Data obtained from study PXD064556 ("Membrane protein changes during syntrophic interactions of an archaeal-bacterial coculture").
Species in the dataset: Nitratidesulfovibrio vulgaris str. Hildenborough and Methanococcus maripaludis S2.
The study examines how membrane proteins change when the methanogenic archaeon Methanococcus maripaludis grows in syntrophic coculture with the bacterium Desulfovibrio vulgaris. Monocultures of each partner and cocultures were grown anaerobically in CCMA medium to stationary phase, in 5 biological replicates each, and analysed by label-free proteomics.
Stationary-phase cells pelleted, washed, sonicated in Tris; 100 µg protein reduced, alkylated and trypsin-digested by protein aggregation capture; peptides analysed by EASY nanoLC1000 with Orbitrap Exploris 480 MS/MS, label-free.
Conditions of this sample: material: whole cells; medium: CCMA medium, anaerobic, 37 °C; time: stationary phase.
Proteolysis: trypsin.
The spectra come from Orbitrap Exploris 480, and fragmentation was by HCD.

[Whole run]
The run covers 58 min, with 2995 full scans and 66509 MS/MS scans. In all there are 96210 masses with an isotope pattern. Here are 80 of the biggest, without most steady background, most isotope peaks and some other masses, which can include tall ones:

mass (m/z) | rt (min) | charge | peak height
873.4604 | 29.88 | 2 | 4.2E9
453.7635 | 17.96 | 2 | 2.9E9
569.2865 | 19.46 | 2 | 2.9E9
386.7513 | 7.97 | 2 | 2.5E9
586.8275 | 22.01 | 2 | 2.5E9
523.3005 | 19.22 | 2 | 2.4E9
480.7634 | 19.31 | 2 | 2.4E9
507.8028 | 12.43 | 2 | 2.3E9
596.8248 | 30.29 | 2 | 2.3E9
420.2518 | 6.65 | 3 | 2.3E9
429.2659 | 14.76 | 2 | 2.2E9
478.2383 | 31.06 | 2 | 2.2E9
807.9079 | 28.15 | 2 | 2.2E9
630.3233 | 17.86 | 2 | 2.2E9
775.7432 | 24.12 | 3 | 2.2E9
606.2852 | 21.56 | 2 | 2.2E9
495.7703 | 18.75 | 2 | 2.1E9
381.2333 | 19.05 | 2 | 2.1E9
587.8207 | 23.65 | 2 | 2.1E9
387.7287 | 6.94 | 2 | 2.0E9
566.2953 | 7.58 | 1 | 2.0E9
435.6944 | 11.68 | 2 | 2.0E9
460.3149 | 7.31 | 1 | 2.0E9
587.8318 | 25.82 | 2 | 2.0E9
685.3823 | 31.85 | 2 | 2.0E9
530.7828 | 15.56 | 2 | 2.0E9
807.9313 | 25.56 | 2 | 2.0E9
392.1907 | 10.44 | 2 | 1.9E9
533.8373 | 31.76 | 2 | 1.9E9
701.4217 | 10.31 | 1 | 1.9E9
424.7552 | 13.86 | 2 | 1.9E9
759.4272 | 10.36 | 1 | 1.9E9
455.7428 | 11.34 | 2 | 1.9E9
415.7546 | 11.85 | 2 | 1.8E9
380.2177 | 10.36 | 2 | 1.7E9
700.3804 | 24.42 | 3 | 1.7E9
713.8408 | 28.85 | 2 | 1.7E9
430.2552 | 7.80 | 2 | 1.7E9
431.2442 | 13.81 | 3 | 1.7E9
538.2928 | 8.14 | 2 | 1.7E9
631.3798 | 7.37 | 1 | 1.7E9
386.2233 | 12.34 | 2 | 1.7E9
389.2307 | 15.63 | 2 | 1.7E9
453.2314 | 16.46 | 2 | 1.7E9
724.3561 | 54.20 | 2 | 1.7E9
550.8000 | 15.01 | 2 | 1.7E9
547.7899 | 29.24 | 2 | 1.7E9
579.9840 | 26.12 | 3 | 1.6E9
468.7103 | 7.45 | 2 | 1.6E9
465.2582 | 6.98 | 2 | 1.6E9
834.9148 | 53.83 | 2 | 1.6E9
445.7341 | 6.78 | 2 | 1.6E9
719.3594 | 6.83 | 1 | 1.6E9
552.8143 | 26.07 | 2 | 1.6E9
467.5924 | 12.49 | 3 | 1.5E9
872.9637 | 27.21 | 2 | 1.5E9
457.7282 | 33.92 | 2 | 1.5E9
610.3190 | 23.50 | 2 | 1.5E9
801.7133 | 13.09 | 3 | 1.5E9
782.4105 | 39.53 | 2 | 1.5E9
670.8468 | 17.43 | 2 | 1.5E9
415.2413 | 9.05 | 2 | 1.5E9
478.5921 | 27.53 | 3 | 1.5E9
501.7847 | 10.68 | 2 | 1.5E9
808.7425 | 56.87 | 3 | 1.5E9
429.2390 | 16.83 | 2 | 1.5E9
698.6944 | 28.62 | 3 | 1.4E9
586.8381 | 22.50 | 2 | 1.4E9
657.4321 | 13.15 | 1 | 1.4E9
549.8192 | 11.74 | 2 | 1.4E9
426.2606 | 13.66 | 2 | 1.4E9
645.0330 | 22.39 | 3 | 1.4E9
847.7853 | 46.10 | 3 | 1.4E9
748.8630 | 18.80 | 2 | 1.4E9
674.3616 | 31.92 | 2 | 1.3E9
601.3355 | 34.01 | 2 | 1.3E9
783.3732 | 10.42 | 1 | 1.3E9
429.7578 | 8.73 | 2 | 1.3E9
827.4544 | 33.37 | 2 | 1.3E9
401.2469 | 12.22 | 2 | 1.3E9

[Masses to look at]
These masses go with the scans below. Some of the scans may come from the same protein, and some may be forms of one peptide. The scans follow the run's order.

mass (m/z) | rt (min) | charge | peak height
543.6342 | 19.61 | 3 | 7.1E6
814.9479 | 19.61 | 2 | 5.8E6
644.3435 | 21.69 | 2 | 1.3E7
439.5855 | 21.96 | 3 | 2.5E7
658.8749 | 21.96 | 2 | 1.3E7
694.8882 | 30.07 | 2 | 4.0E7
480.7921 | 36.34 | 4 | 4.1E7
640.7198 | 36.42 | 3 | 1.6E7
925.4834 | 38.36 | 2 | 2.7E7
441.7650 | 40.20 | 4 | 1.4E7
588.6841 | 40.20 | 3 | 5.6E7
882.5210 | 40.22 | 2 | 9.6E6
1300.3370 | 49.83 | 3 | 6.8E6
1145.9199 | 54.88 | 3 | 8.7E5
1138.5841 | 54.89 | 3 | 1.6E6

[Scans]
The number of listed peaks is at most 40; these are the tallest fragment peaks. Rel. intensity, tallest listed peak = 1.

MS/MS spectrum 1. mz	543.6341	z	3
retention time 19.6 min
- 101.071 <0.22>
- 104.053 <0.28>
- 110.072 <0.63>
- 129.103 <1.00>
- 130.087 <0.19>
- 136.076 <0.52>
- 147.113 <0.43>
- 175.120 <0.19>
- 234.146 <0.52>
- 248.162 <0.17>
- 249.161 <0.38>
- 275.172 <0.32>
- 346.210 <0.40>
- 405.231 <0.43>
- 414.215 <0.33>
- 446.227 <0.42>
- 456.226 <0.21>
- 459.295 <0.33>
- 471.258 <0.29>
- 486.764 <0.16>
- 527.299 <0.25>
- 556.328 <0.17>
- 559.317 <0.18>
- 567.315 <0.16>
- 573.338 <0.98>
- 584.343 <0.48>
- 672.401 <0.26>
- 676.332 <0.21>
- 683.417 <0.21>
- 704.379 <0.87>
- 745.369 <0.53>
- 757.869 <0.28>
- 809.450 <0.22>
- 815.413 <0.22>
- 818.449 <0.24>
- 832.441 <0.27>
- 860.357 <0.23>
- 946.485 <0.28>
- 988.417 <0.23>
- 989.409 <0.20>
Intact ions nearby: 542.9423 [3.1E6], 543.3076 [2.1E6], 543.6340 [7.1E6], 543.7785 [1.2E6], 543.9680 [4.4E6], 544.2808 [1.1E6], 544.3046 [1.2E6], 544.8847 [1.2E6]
Peptide: VNKEIVNQMNLAGAK (high)
From: Acetylglutamate kinase (argB, Q72C18, Nitratidesulfovibrio vulgaris)
Ion assignments:
  147.113 y1
  275.172 y3
  346.210 y4
  459.295 y5
  573.338 y6
  704.379 y7
  832.441 y8
  946.485 y9
  471.258 b4
  584.343 b5
  683.417 b6
  129.103 y1-H2O
  130.087 y1-NH3
  815.413 y8-NH3
  567.315 b5-NH3
  101.071 Imm-Q
  104.053 Imm-M

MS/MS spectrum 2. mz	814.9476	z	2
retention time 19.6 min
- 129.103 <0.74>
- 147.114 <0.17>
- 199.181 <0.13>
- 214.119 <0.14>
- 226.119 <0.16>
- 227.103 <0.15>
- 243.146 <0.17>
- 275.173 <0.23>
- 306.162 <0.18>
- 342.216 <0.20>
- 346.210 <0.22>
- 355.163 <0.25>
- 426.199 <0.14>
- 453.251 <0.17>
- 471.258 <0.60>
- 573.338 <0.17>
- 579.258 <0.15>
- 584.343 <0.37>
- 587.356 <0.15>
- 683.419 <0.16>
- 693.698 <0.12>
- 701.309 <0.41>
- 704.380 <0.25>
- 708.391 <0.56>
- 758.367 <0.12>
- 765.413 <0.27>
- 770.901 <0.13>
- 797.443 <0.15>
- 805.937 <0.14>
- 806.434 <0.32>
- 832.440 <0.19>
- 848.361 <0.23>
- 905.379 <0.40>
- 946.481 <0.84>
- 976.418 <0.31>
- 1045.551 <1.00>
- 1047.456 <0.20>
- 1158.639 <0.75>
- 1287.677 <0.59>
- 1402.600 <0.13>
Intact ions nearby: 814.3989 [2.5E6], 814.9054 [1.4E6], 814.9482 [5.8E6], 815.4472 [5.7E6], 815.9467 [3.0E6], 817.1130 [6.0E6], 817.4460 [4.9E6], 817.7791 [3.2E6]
The same neutral mass as scan 1, at another charge and at about the same time. Recurring here: scan 1's b5, y1, y3, y4, y6, y7, y8 and y9.
Peptide: VNKEIVNQMNLAGAK (high)
From: Acetylglutamate kinase (argB, Q72C18, Nitratidesulfovibrio vulgaris)
Ion assignments:
  147.114 y1
  275.173 y3
  346.210 y4
  573.338 y6
  704.380 y7
  832.440 y8
  946.481 y9
  1045.551 y10
  1158.639 y11
  1287.677 y12
  708.391 y13(2+)
  765.413 y14(2+)
  214.119 b2
  342.216 b3
  471.258 b4
  584.343 b5
  129.103 y1-H2O
  453.251 b4-H2O
  805.937 prec-H2O(2+)
  806.434 prec-NH3(2+)
  243.146 NK internal

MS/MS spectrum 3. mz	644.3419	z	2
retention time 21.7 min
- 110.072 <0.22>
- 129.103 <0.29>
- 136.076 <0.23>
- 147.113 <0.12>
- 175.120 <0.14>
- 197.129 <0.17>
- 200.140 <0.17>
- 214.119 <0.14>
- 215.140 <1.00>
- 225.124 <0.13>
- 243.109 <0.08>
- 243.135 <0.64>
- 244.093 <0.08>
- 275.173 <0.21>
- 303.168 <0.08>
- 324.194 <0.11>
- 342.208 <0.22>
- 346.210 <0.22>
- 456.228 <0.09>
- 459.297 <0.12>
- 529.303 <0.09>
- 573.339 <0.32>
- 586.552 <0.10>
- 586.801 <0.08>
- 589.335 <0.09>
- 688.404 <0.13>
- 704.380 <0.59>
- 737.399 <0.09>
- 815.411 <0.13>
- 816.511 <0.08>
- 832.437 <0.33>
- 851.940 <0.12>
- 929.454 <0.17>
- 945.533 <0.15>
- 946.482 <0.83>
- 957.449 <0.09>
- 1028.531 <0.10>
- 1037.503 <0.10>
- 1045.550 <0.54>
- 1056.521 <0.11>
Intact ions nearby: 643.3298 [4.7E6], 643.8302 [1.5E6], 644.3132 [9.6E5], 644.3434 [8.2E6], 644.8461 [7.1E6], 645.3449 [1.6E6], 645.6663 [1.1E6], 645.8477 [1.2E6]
Against scan 1, this peptide measures about 341.21 Da lighter. The peaks in common include that scan's y1, y3, y4, y5, y6, y7, y8 and y9. Shifted by that mass: scan 1's b5 to 243.135 (b2 here), b6 to 342.208 (b3 here).
Peptide: EIVNQMNLAGAK (high)
From: Acetylglutamate kinase (argB, Q72C18, Nitratidesulfovibrio vulgaris)
Ion assignments:
  147.113 y1
  275.173 y3
  346.210 y4
  459.297 y5
  573.339 y6
  704.380 y7
  832.437 y8
  946.482 y9
  1045.550 y10
  243.135 b2
  342.208 b3
  129.103 y1-H2O
  200.140 y2-H2O
  815.411 y8-NH3
  929.454 y9-NH3
  1028.531 y10-NH3
  225.124 b2-H2O
  324.194 b3-H2O
  215.140 a2
  214.119 VN internal
  243.109 NQ internal

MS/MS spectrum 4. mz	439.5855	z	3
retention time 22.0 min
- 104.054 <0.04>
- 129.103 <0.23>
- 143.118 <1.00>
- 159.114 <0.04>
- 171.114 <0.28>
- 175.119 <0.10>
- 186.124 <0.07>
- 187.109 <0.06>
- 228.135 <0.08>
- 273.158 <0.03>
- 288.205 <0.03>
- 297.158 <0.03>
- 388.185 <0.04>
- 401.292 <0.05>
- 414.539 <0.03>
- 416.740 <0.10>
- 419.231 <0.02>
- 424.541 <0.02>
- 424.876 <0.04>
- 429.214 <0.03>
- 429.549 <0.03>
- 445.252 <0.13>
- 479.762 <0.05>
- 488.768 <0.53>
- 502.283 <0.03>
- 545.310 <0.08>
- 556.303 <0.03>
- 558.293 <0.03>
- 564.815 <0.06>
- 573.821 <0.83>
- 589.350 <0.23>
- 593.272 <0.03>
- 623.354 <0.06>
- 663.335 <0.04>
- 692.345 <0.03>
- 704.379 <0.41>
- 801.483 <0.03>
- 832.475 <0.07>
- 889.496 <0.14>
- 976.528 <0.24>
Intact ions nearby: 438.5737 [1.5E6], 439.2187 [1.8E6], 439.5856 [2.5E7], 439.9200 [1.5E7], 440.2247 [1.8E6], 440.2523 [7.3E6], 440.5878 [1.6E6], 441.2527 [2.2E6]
Peptide: AVGLSGKDGMLIR (high)
From: Acetylglutamate kinase (argB, Q72C18, Nitratidesulfovibrio vulgaris)
Ion assignments:
  175.119 y1
  288.205 y2
  401.292 y3
  589.350 y5
  704.379 y6
  832.475 y7
  416.740 y7(2+)
  889.496 y8
  445.252 y8(2+)
  976.528 y9
  488.768 y9(2+)
  545.310 y10(2+)
  573.821 y11(2+)
  623.354 y12(2+)
  171.114 b2
  228.135 b3
  479.762 y9-H2O(2+)
  564.815 y11-H2O(2+)
  143.118 a2
  186.124 GK internal
  273.158 SGK internal
  388.185 SGKD internal
  104.054 Imm-M

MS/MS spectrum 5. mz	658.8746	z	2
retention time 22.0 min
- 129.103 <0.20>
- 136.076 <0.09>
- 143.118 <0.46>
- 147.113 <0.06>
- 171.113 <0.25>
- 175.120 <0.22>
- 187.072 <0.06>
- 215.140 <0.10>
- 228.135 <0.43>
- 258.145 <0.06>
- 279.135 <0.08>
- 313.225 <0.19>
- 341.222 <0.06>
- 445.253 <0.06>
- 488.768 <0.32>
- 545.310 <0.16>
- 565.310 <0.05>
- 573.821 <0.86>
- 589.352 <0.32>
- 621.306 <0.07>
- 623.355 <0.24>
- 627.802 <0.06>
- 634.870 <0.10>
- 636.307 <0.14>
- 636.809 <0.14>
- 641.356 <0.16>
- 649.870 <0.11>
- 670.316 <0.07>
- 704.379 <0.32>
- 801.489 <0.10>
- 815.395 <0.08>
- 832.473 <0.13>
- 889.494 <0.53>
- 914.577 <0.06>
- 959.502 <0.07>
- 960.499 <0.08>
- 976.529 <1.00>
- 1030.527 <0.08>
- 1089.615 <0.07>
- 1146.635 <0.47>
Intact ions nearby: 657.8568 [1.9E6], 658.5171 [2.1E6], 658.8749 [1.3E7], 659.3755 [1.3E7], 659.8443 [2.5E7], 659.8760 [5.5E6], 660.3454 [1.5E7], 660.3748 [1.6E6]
Same neutral mass as scan 4, in a different charge state and at about the same time. Recurring here: that scan's y7, y8, y8(2+), y9, y9(2+), y10(2+), y11(2+) and y12(2+).
Peptide: AVGLSGKDGMLIR (high)
From: Acetylglutamate kinase (argB, Q72C18, Nitratidesulfovibrio vulgaris)
Ion assignments:
  175.120 y1
  589.352 y5
  704.379 y6
  832.473 y7
  889.494 y8
  445.253 y8(2+)
  976.529 y9
  488.768 y9(2+)
  1089.615 y10
  545.310 y10(2+)
  1146.635 y11
  573.821 y11(2+)
  623.355 y12(2+)
  171.113 b2
  228.135 b3
  341.222 b4
  959.502 y9-NH3
  565.310 y11-NH3(2+)
  143.118 a2
  313.225 a4
  649.870 prec-H2O(2+)
  258.145 GLS internal
  960.499 y9-NH3 iso1

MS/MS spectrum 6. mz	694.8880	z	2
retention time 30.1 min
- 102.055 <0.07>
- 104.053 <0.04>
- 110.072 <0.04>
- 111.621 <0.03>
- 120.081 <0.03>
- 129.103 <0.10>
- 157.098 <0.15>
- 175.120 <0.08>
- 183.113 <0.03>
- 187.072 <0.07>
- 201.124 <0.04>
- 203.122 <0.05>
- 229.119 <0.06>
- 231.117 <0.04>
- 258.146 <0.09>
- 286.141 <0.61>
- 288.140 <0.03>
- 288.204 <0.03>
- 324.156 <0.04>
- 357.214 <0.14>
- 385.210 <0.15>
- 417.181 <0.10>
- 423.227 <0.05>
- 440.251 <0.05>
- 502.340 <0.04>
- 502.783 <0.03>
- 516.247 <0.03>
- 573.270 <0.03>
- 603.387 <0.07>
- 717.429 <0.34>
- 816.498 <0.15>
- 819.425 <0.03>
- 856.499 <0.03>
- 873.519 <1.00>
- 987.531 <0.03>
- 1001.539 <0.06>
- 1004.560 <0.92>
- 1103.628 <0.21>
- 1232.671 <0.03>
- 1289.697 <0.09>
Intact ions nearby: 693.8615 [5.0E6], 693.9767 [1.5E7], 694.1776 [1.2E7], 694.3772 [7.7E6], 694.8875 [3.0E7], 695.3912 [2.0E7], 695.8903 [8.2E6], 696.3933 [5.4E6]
Peptide: VGEVMGVNTTLLR (high)
From: Acetylglutamate kinase (argB, Q72C18, Nitratidesulfovibrio vulgaris)
Ion assignments:
  175.120 y1
  288.204 y2
  502.340 y4
  603.387 y5
  717.429 y6
  816.498 y7
  873.519 y8
  1004.560 y9
  502.783 y9(2+)
  1103.628 y10
  1232.671 y11
  1289.697 y12
  157.098 b2
  286.141 b3
  385.210 b4
  516.247 b5
  573.270 b6
  856.499 y8-NH3
  987.531 y9-NH3
  129.103 a2
  258.146 a3
  357.214 a4
  187.072 GE internal
  201.124 EV-CO internal
  203.122 VM-CO internal
  229.119 EV internal
  231.117 VM internal
  288.140 VMG internal
  417.181 GEVM internal
  102.055 Imm-E
  104.053 Imm-M

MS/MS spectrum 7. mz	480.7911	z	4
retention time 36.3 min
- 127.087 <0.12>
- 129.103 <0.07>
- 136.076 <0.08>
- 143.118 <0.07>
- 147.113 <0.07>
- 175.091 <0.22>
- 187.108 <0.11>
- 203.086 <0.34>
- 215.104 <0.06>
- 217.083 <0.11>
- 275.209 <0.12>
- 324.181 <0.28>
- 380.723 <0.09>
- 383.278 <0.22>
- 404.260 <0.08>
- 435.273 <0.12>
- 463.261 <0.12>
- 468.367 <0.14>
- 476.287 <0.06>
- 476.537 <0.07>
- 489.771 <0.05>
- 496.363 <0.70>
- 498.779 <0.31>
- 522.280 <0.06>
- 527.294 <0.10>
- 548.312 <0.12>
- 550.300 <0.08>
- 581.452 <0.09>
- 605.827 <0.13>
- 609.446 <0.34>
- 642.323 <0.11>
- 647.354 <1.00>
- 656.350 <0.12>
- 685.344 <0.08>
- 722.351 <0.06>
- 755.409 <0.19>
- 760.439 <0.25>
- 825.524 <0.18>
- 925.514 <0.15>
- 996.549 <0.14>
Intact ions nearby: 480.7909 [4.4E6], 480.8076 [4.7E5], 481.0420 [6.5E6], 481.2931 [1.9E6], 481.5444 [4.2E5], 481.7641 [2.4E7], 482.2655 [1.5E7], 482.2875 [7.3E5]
Peptide: RLLLLTDVAGILDHDKK (high)
From: Acetylglutamate kinase (argB, Q72C18, Nitratidesulfovibrio vulgaris)
Ion assignments:
  147.113 y1
  275.209 y2
  527.294 y4
  642.323 y5
  755.409 y6
  925.514 y8
  463.261 y8(2+)
  996.549 y9
  498.779 y9(2+)
  548.312 y10(2+)
  605.827 y11(2+)
  656.350 y12(2+)
  383.278 b3
  496.363 b4
  609.446 b5
  825.524 b7
  129.103 y1-H2O
  187.108 y3-NH3(2+)
  489.771 y9-H2O(2+)
  127.087 b2-NH3(2+)
  404.260 b7-H2O(2+)
  468.367 a4
  581.452 a5
  476.287 prec-H2O(4+)
  476.537 prec-NH3(4+)
  215.104 DV internal
  217.083 TD internal
Probable co-eluting peptide: AMLPDLFR, 2+, precursor 481.76. Ions: b2 203.086, y3 435.273, y4 550.300, y5 647.354, y6 760.439

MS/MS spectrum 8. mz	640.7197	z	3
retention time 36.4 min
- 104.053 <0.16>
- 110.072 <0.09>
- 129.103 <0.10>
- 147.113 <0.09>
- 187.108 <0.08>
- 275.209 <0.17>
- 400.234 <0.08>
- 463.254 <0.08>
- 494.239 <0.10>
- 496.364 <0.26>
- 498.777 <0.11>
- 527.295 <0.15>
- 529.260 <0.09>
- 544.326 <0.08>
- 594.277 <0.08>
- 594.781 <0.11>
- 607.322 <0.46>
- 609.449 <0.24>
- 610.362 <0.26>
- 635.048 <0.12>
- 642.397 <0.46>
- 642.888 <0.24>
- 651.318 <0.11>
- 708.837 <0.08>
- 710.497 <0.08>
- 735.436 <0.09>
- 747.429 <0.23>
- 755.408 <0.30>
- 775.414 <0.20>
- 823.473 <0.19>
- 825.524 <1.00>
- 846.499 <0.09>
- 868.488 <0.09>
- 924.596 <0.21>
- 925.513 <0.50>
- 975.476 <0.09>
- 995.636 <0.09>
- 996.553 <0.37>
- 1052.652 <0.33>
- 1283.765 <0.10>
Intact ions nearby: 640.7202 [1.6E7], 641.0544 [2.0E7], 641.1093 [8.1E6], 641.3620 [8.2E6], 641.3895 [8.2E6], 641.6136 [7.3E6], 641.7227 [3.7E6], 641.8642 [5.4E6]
The same neutral mass as scan 7, at another charge and at about the same time. Shared peaks include that scan's b7, y1, y2, y4, y6, y8, y9 and y9(2+).
Peptide: RLLLLTDVAGILDHDKK (high)
From: Acetylglutamate kinase (argB, Q72C18, Nitratidesulfovibrio vulgaris)
Ion assignments:
  147.113 y1
  275.209 y2
  527.295 y4
  755.408 y6
  868.488 y7
  925.513 y8
  996.553 y9
  498.777 y9(2+)
  496.364 b4
  609.449 b5
  710.497 b6
  825.524 b7
  924.596 b8
  995.636 b9
  1052.652 b10
  823.473 b15(2+)
  129.103 y1-H2O
  187.108 y3-NH3(2+)
  635.048 prec-NH3(3+)
  110.072 Imm-H
Probable co-eluting peptide: HGEGLLPAMSVSVPVLQVHPLPAGR, 4+, precursor 641.11. Ions: y4 400.234, b5 494.239, b6 607.322, y7 747.429, b8 775.414, y8 846.499, y12 1283.765

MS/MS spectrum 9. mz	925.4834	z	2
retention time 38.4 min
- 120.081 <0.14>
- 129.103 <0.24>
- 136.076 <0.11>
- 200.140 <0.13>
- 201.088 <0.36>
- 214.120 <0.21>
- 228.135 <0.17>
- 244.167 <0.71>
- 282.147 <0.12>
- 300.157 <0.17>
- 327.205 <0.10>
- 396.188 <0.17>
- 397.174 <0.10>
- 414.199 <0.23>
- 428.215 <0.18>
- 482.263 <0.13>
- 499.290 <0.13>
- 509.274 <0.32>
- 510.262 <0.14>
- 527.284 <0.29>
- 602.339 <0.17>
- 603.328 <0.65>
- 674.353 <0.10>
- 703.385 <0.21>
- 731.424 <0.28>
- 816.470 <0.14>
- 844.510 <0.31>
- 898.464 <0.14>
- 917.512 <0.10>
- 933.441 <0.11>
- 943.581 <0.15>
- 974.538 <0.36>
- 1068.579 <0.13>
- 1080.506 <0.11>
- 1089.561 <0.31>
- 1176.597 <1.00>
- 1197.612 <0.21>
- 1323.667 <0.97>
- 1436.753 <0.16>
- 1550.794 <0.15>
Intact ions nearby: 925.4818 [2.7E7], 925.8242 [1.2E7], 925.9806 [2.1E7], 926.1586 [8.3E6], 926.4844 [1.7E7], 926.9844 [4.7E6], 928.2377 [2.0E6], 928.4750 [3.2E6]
Peptide: EAVNLFSDGTLTGGMIPK (high)
From: Acetylglutamate kinase (argB, Q72C18, Nitratidesulfovibrio vulgaris)
Ion assignments:
  244.167 y2
  602.339 y6
  703.385 y7
  816.470 y8
  917.512 y9
  974.538 y10
  1089.561 y11
  1176.597 y12
  1323.667 y13
  1436.753 y14
  1550.794 y15
  201.088 b2
  300.157 b3
  414.199 b4
  527.284 b5
  674.353 b6
  933.441 b9
  129.103 y1-H2O
  282.147 b3-H2O
  396.188 b4-H2O
  397.174 b4-NH3
  509.274 b5-H2O
  510.262 b5-NH3
  499.290 a5
  200.140 NL-CO internal
  214.120 VN internal
  228.135 NL internal
  327.205 VNL internal
  120.081 Imm-F
Probable co-eluting peptide: GEEVDRIVGLELGADDYVIKPFSPR, 3+, precursor 925.49. Ions: y5 603.328, y6 731.424, y7 844.510, b8 898.464, y8 943.581, b10 1068.579, b11 1197.612

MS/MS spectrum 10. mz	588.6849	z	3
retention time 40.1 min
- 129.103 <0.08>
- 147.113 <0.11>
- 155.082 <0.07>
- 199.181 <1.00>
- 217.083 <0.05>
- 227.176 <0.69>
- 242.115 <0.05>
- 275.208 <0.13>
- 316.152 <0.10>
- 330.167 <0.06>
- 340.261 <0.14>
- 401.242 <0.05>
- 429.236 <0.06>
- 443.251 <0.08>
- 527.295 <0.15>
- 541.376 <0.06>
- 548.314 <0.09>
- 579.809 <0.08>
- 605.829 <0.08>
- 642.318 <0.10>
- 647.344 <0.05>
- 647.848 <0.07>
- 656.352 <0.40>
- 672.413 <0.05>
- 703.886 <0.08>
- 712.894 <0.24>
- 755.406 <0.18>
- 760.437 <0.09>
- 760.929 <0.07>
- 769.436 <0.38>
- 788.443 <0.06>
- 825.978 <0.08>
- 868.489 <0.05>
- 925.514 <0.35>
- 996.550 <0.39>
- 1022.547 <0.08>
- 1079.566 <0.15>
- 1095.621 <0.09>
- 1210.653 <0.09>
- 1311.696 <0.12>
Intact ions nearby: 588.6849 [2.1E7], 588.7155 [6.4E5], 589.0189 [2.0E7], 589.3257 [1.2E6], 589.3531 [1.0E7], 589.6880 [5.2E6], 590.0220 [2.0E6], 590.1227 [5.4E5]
Compared with scan 7, this peptide measures about 156.10 Da lighter. Shared peaks include scan 7's y4, y5, y6, y8, y9, y10(2+), y11(2+) and y12(2+). Shifted by that mass: scan 7's b3 to 227.176 (b2 here), b4 to 340.261 (b3 here).
Peptide: LLLLTDVAGILDHDKK (high)
From: Acetylglutamate kinase (argB, Q72C18, Nitratidesulfovibrio vulgaris)
Ion assignments:
  147.113 y1
  275.208 y2
  527.295 y4
  642.318 y5
  755.406 y6
  868.489 y7
  925.514 y8
  996.550 y9
  1095.621 y10
  548.314 y10(2+)
  1210.653 y11
  605.829 y11(2+)
  1311.696 y12
  656.352 y12(2+)
  712.894 y13(2+)
  769.436 y14(2+)
  825.978 y15(2+)
  227.176 b2
  340.261 b3
  129.103 y1-H2O
  647.344 y12-H2O(2+)
  703.886 y13-H2O(2+)
  760.437 y14-H2O(2+)
  760.929 y14-NH3(2+)
  199.181 a2
  217.083 TD internal
  316.152 TDV internal
  330.167 LTD internal
  429.236 LTDV internal
  443.251 LLTD internal
  647.848 y12-H2O(2+) iso1

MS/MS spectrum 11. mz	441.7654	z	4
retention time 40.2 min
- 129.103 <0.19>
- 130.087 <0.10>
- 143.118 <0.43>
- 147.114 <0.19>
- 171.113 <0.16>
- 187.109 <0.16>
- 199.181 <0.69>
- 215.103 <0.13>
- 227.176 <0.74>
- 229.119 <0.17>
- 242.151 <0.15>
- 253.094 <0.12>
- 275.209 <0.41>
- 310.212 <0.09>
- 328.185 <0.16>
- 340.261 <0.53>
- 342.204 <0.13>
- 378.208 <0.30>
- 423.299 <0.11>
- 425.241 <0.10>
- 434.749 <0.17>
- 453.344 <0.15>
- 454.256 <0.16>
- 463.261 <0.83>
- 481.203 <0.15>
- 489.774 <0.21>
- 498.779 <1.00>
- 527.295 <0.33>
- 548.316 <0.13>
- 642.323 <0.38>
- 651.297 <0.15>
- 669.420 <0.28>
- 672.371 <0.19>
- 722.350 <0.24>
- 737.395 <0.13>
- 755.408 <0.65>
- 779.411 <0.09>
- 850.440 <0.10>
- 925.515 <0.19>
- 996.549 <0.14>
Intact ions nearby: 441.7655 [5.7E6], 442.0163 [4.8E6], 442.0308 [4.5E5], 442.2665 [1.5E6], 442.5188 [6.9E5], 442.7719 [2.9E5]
Same neutral mass as scan 10, at another charge and at about the same time. Shared peaks include that scan's y1, y2, y4, y5, y6, y8, y9 and y10(2+).
Peptide: LLLLTDVAGILDHDKK (high)
From: Acetylglutamate kinase (argB, Q72C18, Nitratidesulfovibrio vulgaris)
Ion assignments:
  147.114 y1
  275.209 y2
  527.295 y4
  642.323 y5
  755.408 y6
  378.208 y6(2+)
  434.749 y7(2+)
  925.515 y8
  463.261 y8(2+)
  996.549 y9
  498.779 y9(2+)
  548.316 y10(2+)
  227.176 b2
  340.261 b3
  453.344 b4
  669.420 b6
  129.103 y1-H2O
  130.087 y1-NH3
  187.109 y3-NH3(2+)
  737.395 y6-H2O
  454.256 y8-H2O(2+)
  489.774 y9-H2O(2+)
  199.181 a2
  143.118 VA-CO internal
  171.113 VA internal
  215.103 DV internal
  229.119 LD internal
  242.151 AGI internal
  253.094 DH internal
  342.204 ILD internal
  481.203 LDHD internal

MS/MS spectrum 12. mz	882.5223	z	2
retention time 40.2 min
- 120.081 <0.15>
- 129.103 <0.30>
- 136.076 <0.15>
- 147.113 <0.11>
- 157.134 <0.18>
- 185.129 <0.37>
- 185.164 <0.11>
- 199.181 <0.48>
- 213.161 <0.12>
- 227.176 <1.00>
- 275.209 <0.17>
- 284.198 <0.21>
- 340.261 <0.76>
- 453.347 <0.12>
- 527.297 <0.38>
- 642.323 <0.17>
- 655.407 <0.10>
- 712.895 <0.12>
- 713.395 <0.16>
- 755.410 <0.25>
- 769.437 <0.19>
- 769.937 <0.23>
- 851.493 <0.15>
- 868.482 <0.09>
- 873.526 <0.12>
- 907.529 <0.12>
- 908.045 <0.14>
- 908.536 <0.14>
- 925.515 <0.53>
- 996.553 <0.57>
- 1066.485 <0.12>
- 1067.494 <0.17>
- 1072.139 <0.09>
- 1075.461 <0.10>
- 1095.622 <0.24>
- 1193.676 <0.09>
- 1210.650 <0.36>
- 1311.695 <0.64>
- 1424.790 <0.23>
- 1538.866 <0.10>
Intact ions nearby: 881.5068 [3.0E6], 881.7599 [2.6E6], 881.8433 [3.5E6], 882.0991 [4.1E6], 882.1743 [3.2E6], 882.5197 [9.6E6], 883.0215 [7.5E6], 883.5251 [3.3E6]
The same neutral mass as scan 11, at another charge and at about the same time. Recurring here: that scan's b4, y1, y2, y4, y5, y6, y8 and y9.
Peptide: LLLLTDVAGILDHDKK (high)
From: Acetylglutamate kinase (argB, Q72C18, Nitratidesulfovibrio vulgaris)
Ion assignments:
  147.113 y1
  275.209 y2
  527.297 y4
  642.323 y5
  755.410 y6
  925.515 y8
  996.553 y9
  1095.622 y10
  1210.650 y11
  1311.695 y12
  1424.790 y13
  712.895 y13(2+)
  769.437 y14(2+)
  227.176 b2
  340.261 b3
  453.347 b4
  129.103 y1-H2O
  199.181 a2
  284.198 GIL internal
  713.395 y13(2+) iso1
  769.937 y14(2+) iso1

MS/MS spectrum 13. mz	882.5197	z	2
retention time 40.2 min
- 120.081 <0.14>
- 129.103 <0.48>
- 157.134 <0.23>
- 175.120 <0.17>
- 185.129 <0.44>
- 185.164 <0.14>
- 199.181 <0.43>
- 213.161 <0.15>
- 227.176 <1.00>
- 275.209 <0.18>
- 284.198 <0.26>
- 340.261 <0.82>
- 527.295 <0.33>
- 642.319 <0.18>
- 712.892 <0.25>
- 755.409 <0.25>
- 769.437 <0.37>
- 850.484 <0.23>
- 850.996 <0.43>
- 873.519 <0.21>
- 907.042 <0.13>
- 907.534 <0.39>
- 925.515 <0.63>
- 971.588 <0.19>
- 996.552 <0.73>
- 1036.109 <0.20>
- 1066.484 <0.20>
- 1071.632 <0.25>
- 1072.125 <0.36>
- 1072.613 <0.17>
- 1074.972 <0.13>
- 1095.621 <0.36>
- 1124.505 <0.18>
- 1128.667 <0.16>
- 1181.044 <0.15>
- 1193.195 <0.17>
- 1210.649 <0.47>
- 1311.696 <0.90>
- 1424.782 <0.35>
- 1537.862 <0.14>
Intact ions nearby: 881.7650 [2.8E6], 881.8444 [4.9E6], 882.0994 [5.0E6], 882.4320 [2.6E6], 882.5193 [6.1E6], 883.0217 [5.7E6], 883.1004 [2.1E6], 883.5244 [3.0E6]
The same precursor as scan 12 and at about the same time. Shared peaks include scan 12's y8, y9, y10, y11, y12, y13, y13(2+) and y14(2+).
Peptide: LLLLTDVAGILDHDKK (high)
From: Acetylglutamate kinase (argB, Q72C18, Nitratidesulfovibrio vulgaris)
Ion assignments:
  275.209 y2
  527.295 y4
  642.319 y5
  755.409 y6
  925.515 y8
  996.552 y9
  1095.621 y10
  1210.649 y11
  1311.696 y12
  1424.782 y13
  712.892 y13(2+)
  1537.862 y14
  769.437 y14(2+)
  227.176 b2
  340.261 b3
  129.103 y1-H2O
  850.484 y7-H2O
  199.181 a2
  873.519 prec-H2O(2+)
  284.198 GIL internal

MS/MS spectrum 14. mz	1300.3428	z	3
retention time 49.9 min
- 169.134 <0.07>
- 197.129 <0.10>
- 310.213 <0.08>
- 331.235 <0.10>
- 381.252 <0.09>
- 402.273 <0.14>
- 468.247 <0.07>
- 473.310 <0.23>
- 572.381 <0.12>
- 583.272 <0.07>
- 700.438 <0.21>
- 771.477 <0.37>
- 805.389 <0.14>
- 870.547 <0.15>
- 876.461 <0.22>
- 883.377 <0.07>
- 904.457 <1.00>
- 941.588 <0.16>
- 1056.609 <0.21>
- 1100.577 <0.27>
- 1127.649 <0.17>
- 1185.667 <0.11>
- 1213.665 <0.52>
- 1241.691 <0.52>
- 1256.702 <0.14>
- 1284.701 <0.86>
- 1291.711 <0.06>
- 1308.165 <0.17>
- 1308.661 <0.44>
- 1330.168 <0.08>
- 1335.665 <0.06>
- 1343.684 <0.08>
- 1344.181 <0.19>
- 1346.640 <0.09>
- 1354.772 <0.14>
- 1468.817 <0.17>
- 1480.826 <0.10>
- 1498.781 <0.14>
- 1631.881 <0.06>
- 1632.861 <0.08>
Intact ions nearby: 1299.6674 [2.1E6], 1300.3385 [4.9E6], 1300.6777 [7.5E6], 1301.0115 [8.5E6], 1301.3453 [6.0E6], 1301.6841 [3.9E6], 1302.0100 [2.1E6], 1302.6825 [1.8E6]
Peptide: SLERDGFVPVIAPVGVDDNGETYNINADAVAGAVAAALK (high)
From: Acetylglutamate kinase (argB, Q72C18, Nitratidesulfovibrio vulgaris)
Ion assignments:
  331.235 y3
  402.273 y4
  473.310 y5
  572.381 y6
  700.438 y8
  771.477 y9
  870.547 y10
  941.588 y11
  1056.609 y12
  1127.649 y13
  1241.691 y14
  1354.772 y15
  1468.817 y16
  1631.881 y17
  1308.165 y27(2+)
  1343.684 y28(2+)
  805.389 b7
  904.457 b8
  1100.577 b10
  1213.665 b11
  1284.701 b12
  1480.826 b14
  876.461 a8
  1185.667 a11
  1256.702 a12
  169.134 VP-CO internal
  197.129 VP internal
  310.213 PVI internal
  381.252 PVIA internal
  468.247 PVGVD internal
  583.272 PVGVDD internal
  1308.661 y27(2+) iso1
  1344.181 y28(2+) iso1

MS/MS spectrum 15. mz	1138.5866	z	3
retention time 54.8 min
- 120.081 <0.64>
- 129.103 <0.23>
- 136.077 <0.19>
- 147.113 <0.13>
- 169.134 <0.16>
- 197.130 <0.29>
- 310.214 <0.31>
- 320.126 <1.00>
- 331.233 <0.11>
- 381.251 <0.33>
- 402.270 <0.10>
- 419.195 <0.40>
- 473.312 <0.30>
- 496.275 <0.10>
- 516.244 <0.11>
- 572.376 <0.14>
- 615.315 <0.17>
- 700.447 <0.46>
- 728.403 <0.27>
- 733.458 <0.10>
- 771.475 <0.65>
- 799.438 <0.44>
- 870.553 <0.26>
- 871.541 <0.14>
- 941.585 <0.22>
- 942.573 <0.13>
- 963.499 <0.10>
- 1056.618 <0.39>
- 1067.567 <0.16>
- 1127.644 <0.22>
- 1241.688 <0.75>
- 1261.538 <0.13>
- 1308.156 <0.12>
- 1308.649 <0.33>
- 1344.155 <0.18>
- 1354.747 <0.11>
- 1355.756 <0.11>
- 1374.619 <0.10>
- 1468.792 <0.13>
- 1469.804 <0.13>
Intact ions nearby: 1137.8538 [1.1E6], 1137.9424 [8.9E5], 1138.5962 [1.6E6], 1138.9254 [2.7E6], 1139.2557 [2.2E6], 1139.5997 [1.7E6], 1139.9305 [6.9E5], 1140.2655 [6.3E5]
Compared with scan 14, the neutral mass is about 485.27 Da lighter. Shared peaks include that scan's y10, y11, y12, y13, y14, y15, y16 and y27(2+). Moved by the same mass: scan 14's b7 to 320.126 (b3 here), b8 to 419.195 (b4 here), b10 to 615.315 (b6 here), b11 to 728.403 (b7 here), b12 to 799.438 (b8 here).
Peptide: DGFVPVIAPVGVDDNGETYNINADAVAGAVAAALK (high)
From: Acetylglutamate kinase (argB, Q72C18, Nitratidesulfovibrio vulgaris)
Ion assignments:
  147.113 y1
  331.233 y3
  402.270 y4
  473.312 y5
  572.376 y6
  700.447 y8
  771.475 y9
  870.553 y10
  941.585 y11
  1056.618 y12
  1127.644 y13
  1241.688 y14
  1354.747 y15
  1468.792 y16
  1308.156 y27(2+)
  320.126 b3
  419.195 b4
  516.244 b5
  615.315 b6
  728.403 b7
  799.438 b8
  129.103 y1-H2O
  169.134 VP-CO internal
  197.130 VP internal
  310.214 PVI internal
  381.251 PVIA internal
  120.081 Imm-F
  136.077 Imm-Y
  1308.649 y27(2+) iso1
  1355.756 y15 iso1
  1469.804 y16 iso1

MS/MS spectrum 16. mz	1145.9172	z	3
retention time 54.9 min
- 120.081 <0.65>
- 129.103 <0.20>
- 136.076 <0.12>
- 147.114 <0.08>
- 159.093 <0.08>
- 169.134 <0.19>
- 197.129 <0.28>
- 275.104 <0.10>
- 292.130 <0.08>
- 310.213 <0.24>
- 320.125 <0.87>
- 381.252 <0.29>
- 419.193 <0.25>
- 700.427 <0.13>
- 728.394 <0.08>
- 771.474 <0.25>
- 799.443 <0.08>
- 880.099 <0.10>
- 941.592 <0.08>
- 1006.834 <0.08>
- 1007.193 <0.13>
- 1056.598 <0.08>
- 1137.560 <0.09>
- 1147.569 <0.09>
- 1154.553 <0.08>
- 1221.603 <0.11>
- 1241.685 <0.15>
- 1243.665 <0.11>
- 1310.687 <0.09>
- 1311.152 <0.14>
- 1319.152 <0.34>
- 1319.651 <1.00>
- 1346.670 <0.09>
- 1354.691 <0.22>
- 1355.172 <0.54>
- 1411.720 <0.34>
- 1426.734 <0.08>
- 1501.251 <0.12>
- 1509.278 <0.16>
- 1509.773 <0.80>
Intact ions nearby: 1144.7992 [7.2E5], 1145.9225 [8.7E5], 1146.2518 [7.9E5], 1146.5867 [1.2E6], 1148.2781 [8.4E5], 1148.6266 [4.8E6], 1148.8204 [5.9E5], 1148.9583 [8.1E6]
Peptide: DGFVPVIAPVGVDDNGETYNINADAVAGAVAAALK plus a sodium ion in place of a proton (+21.982 Da), site not determined (low)
From: Acetylglutamate kinase (argB, Q72C18, Nitratidesulfovibrio vulgaris), if the peptide is right
Ion assignments:
  147.114 y1
  700.427 y8
  771.474 y9
  941.592 y11
  1056.598 y12
  1241.685 y14
  1319.152 y27(2+)
  1509.278 y31(2+)
  320.125 b3
  419.193 b4
  728.394 b7
  799.443 b8
  129.103 y1-H2O
  292.130 a3
  310.213 PVI internal
  381.252 PVIA internal
  120.081 Imm-F
  136.076 Imm-Y
  1319.651 y27(2+) iso1

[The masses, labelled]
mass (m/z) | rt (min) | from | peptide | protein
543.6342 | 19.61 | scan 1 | VNKEIVNQMNLAGAK | argB
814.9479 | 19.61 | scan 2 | VNKEIVNQMNLAGAK | argB
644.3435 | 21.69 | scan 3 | EIVNQMNLAGAK | argB
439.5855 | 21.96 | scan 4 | AVGLSGKDGMLIR | argB
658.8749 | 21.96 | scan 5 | AVGLSGKDGMLIR | argB
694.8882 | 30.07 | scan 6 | VGEVMGVNTTLLR | argB
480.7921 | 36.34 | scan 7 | RLLLLTDVAGILDHDKK | argB
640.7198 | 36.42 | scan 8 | RLLLLTDVAGILDHDKK | argB
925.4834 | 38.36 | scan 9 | EAVNLFSDGTLTGGMIPK | argB
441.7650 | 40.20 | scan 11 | LLLLTDVAGILDHDKK | argB
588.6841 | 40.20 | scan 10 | LLLLTDVAGILDHDKK | argB
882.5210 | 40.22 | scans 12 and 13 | LLLLTDVAGILDHDKK | argB
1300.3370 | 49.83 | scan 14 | SLERDGFVPVIAPVGVDDNGETYNINADAVAGAVAAALK | argB
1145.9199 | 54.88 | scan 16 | DGFVPVIAPVGVDDNGETYNINADAVAGAVAAALK + a sodium ion in place of a proton (+21.982 Da) (site open) (only a guess) | argB, if the peptide is right
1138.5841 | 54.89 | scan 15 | DGFVPVIAPVGVDDNGETYNINADAVAGAVAAALK | argB

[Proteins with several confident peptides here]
- Scans 1, 2, 3, 4, 5, 6, 7, 8, 9, 10, 11, 12, 13, 14 and 15: 9 peptides of Acetylglutamate kinase (argB, Q72C18, Nitratidesulfovibrio vulgaris). These scans cover residues 107-134, 157-208, 211-227 and 236-253 of its 308 residues. Scan 16 may belong here too.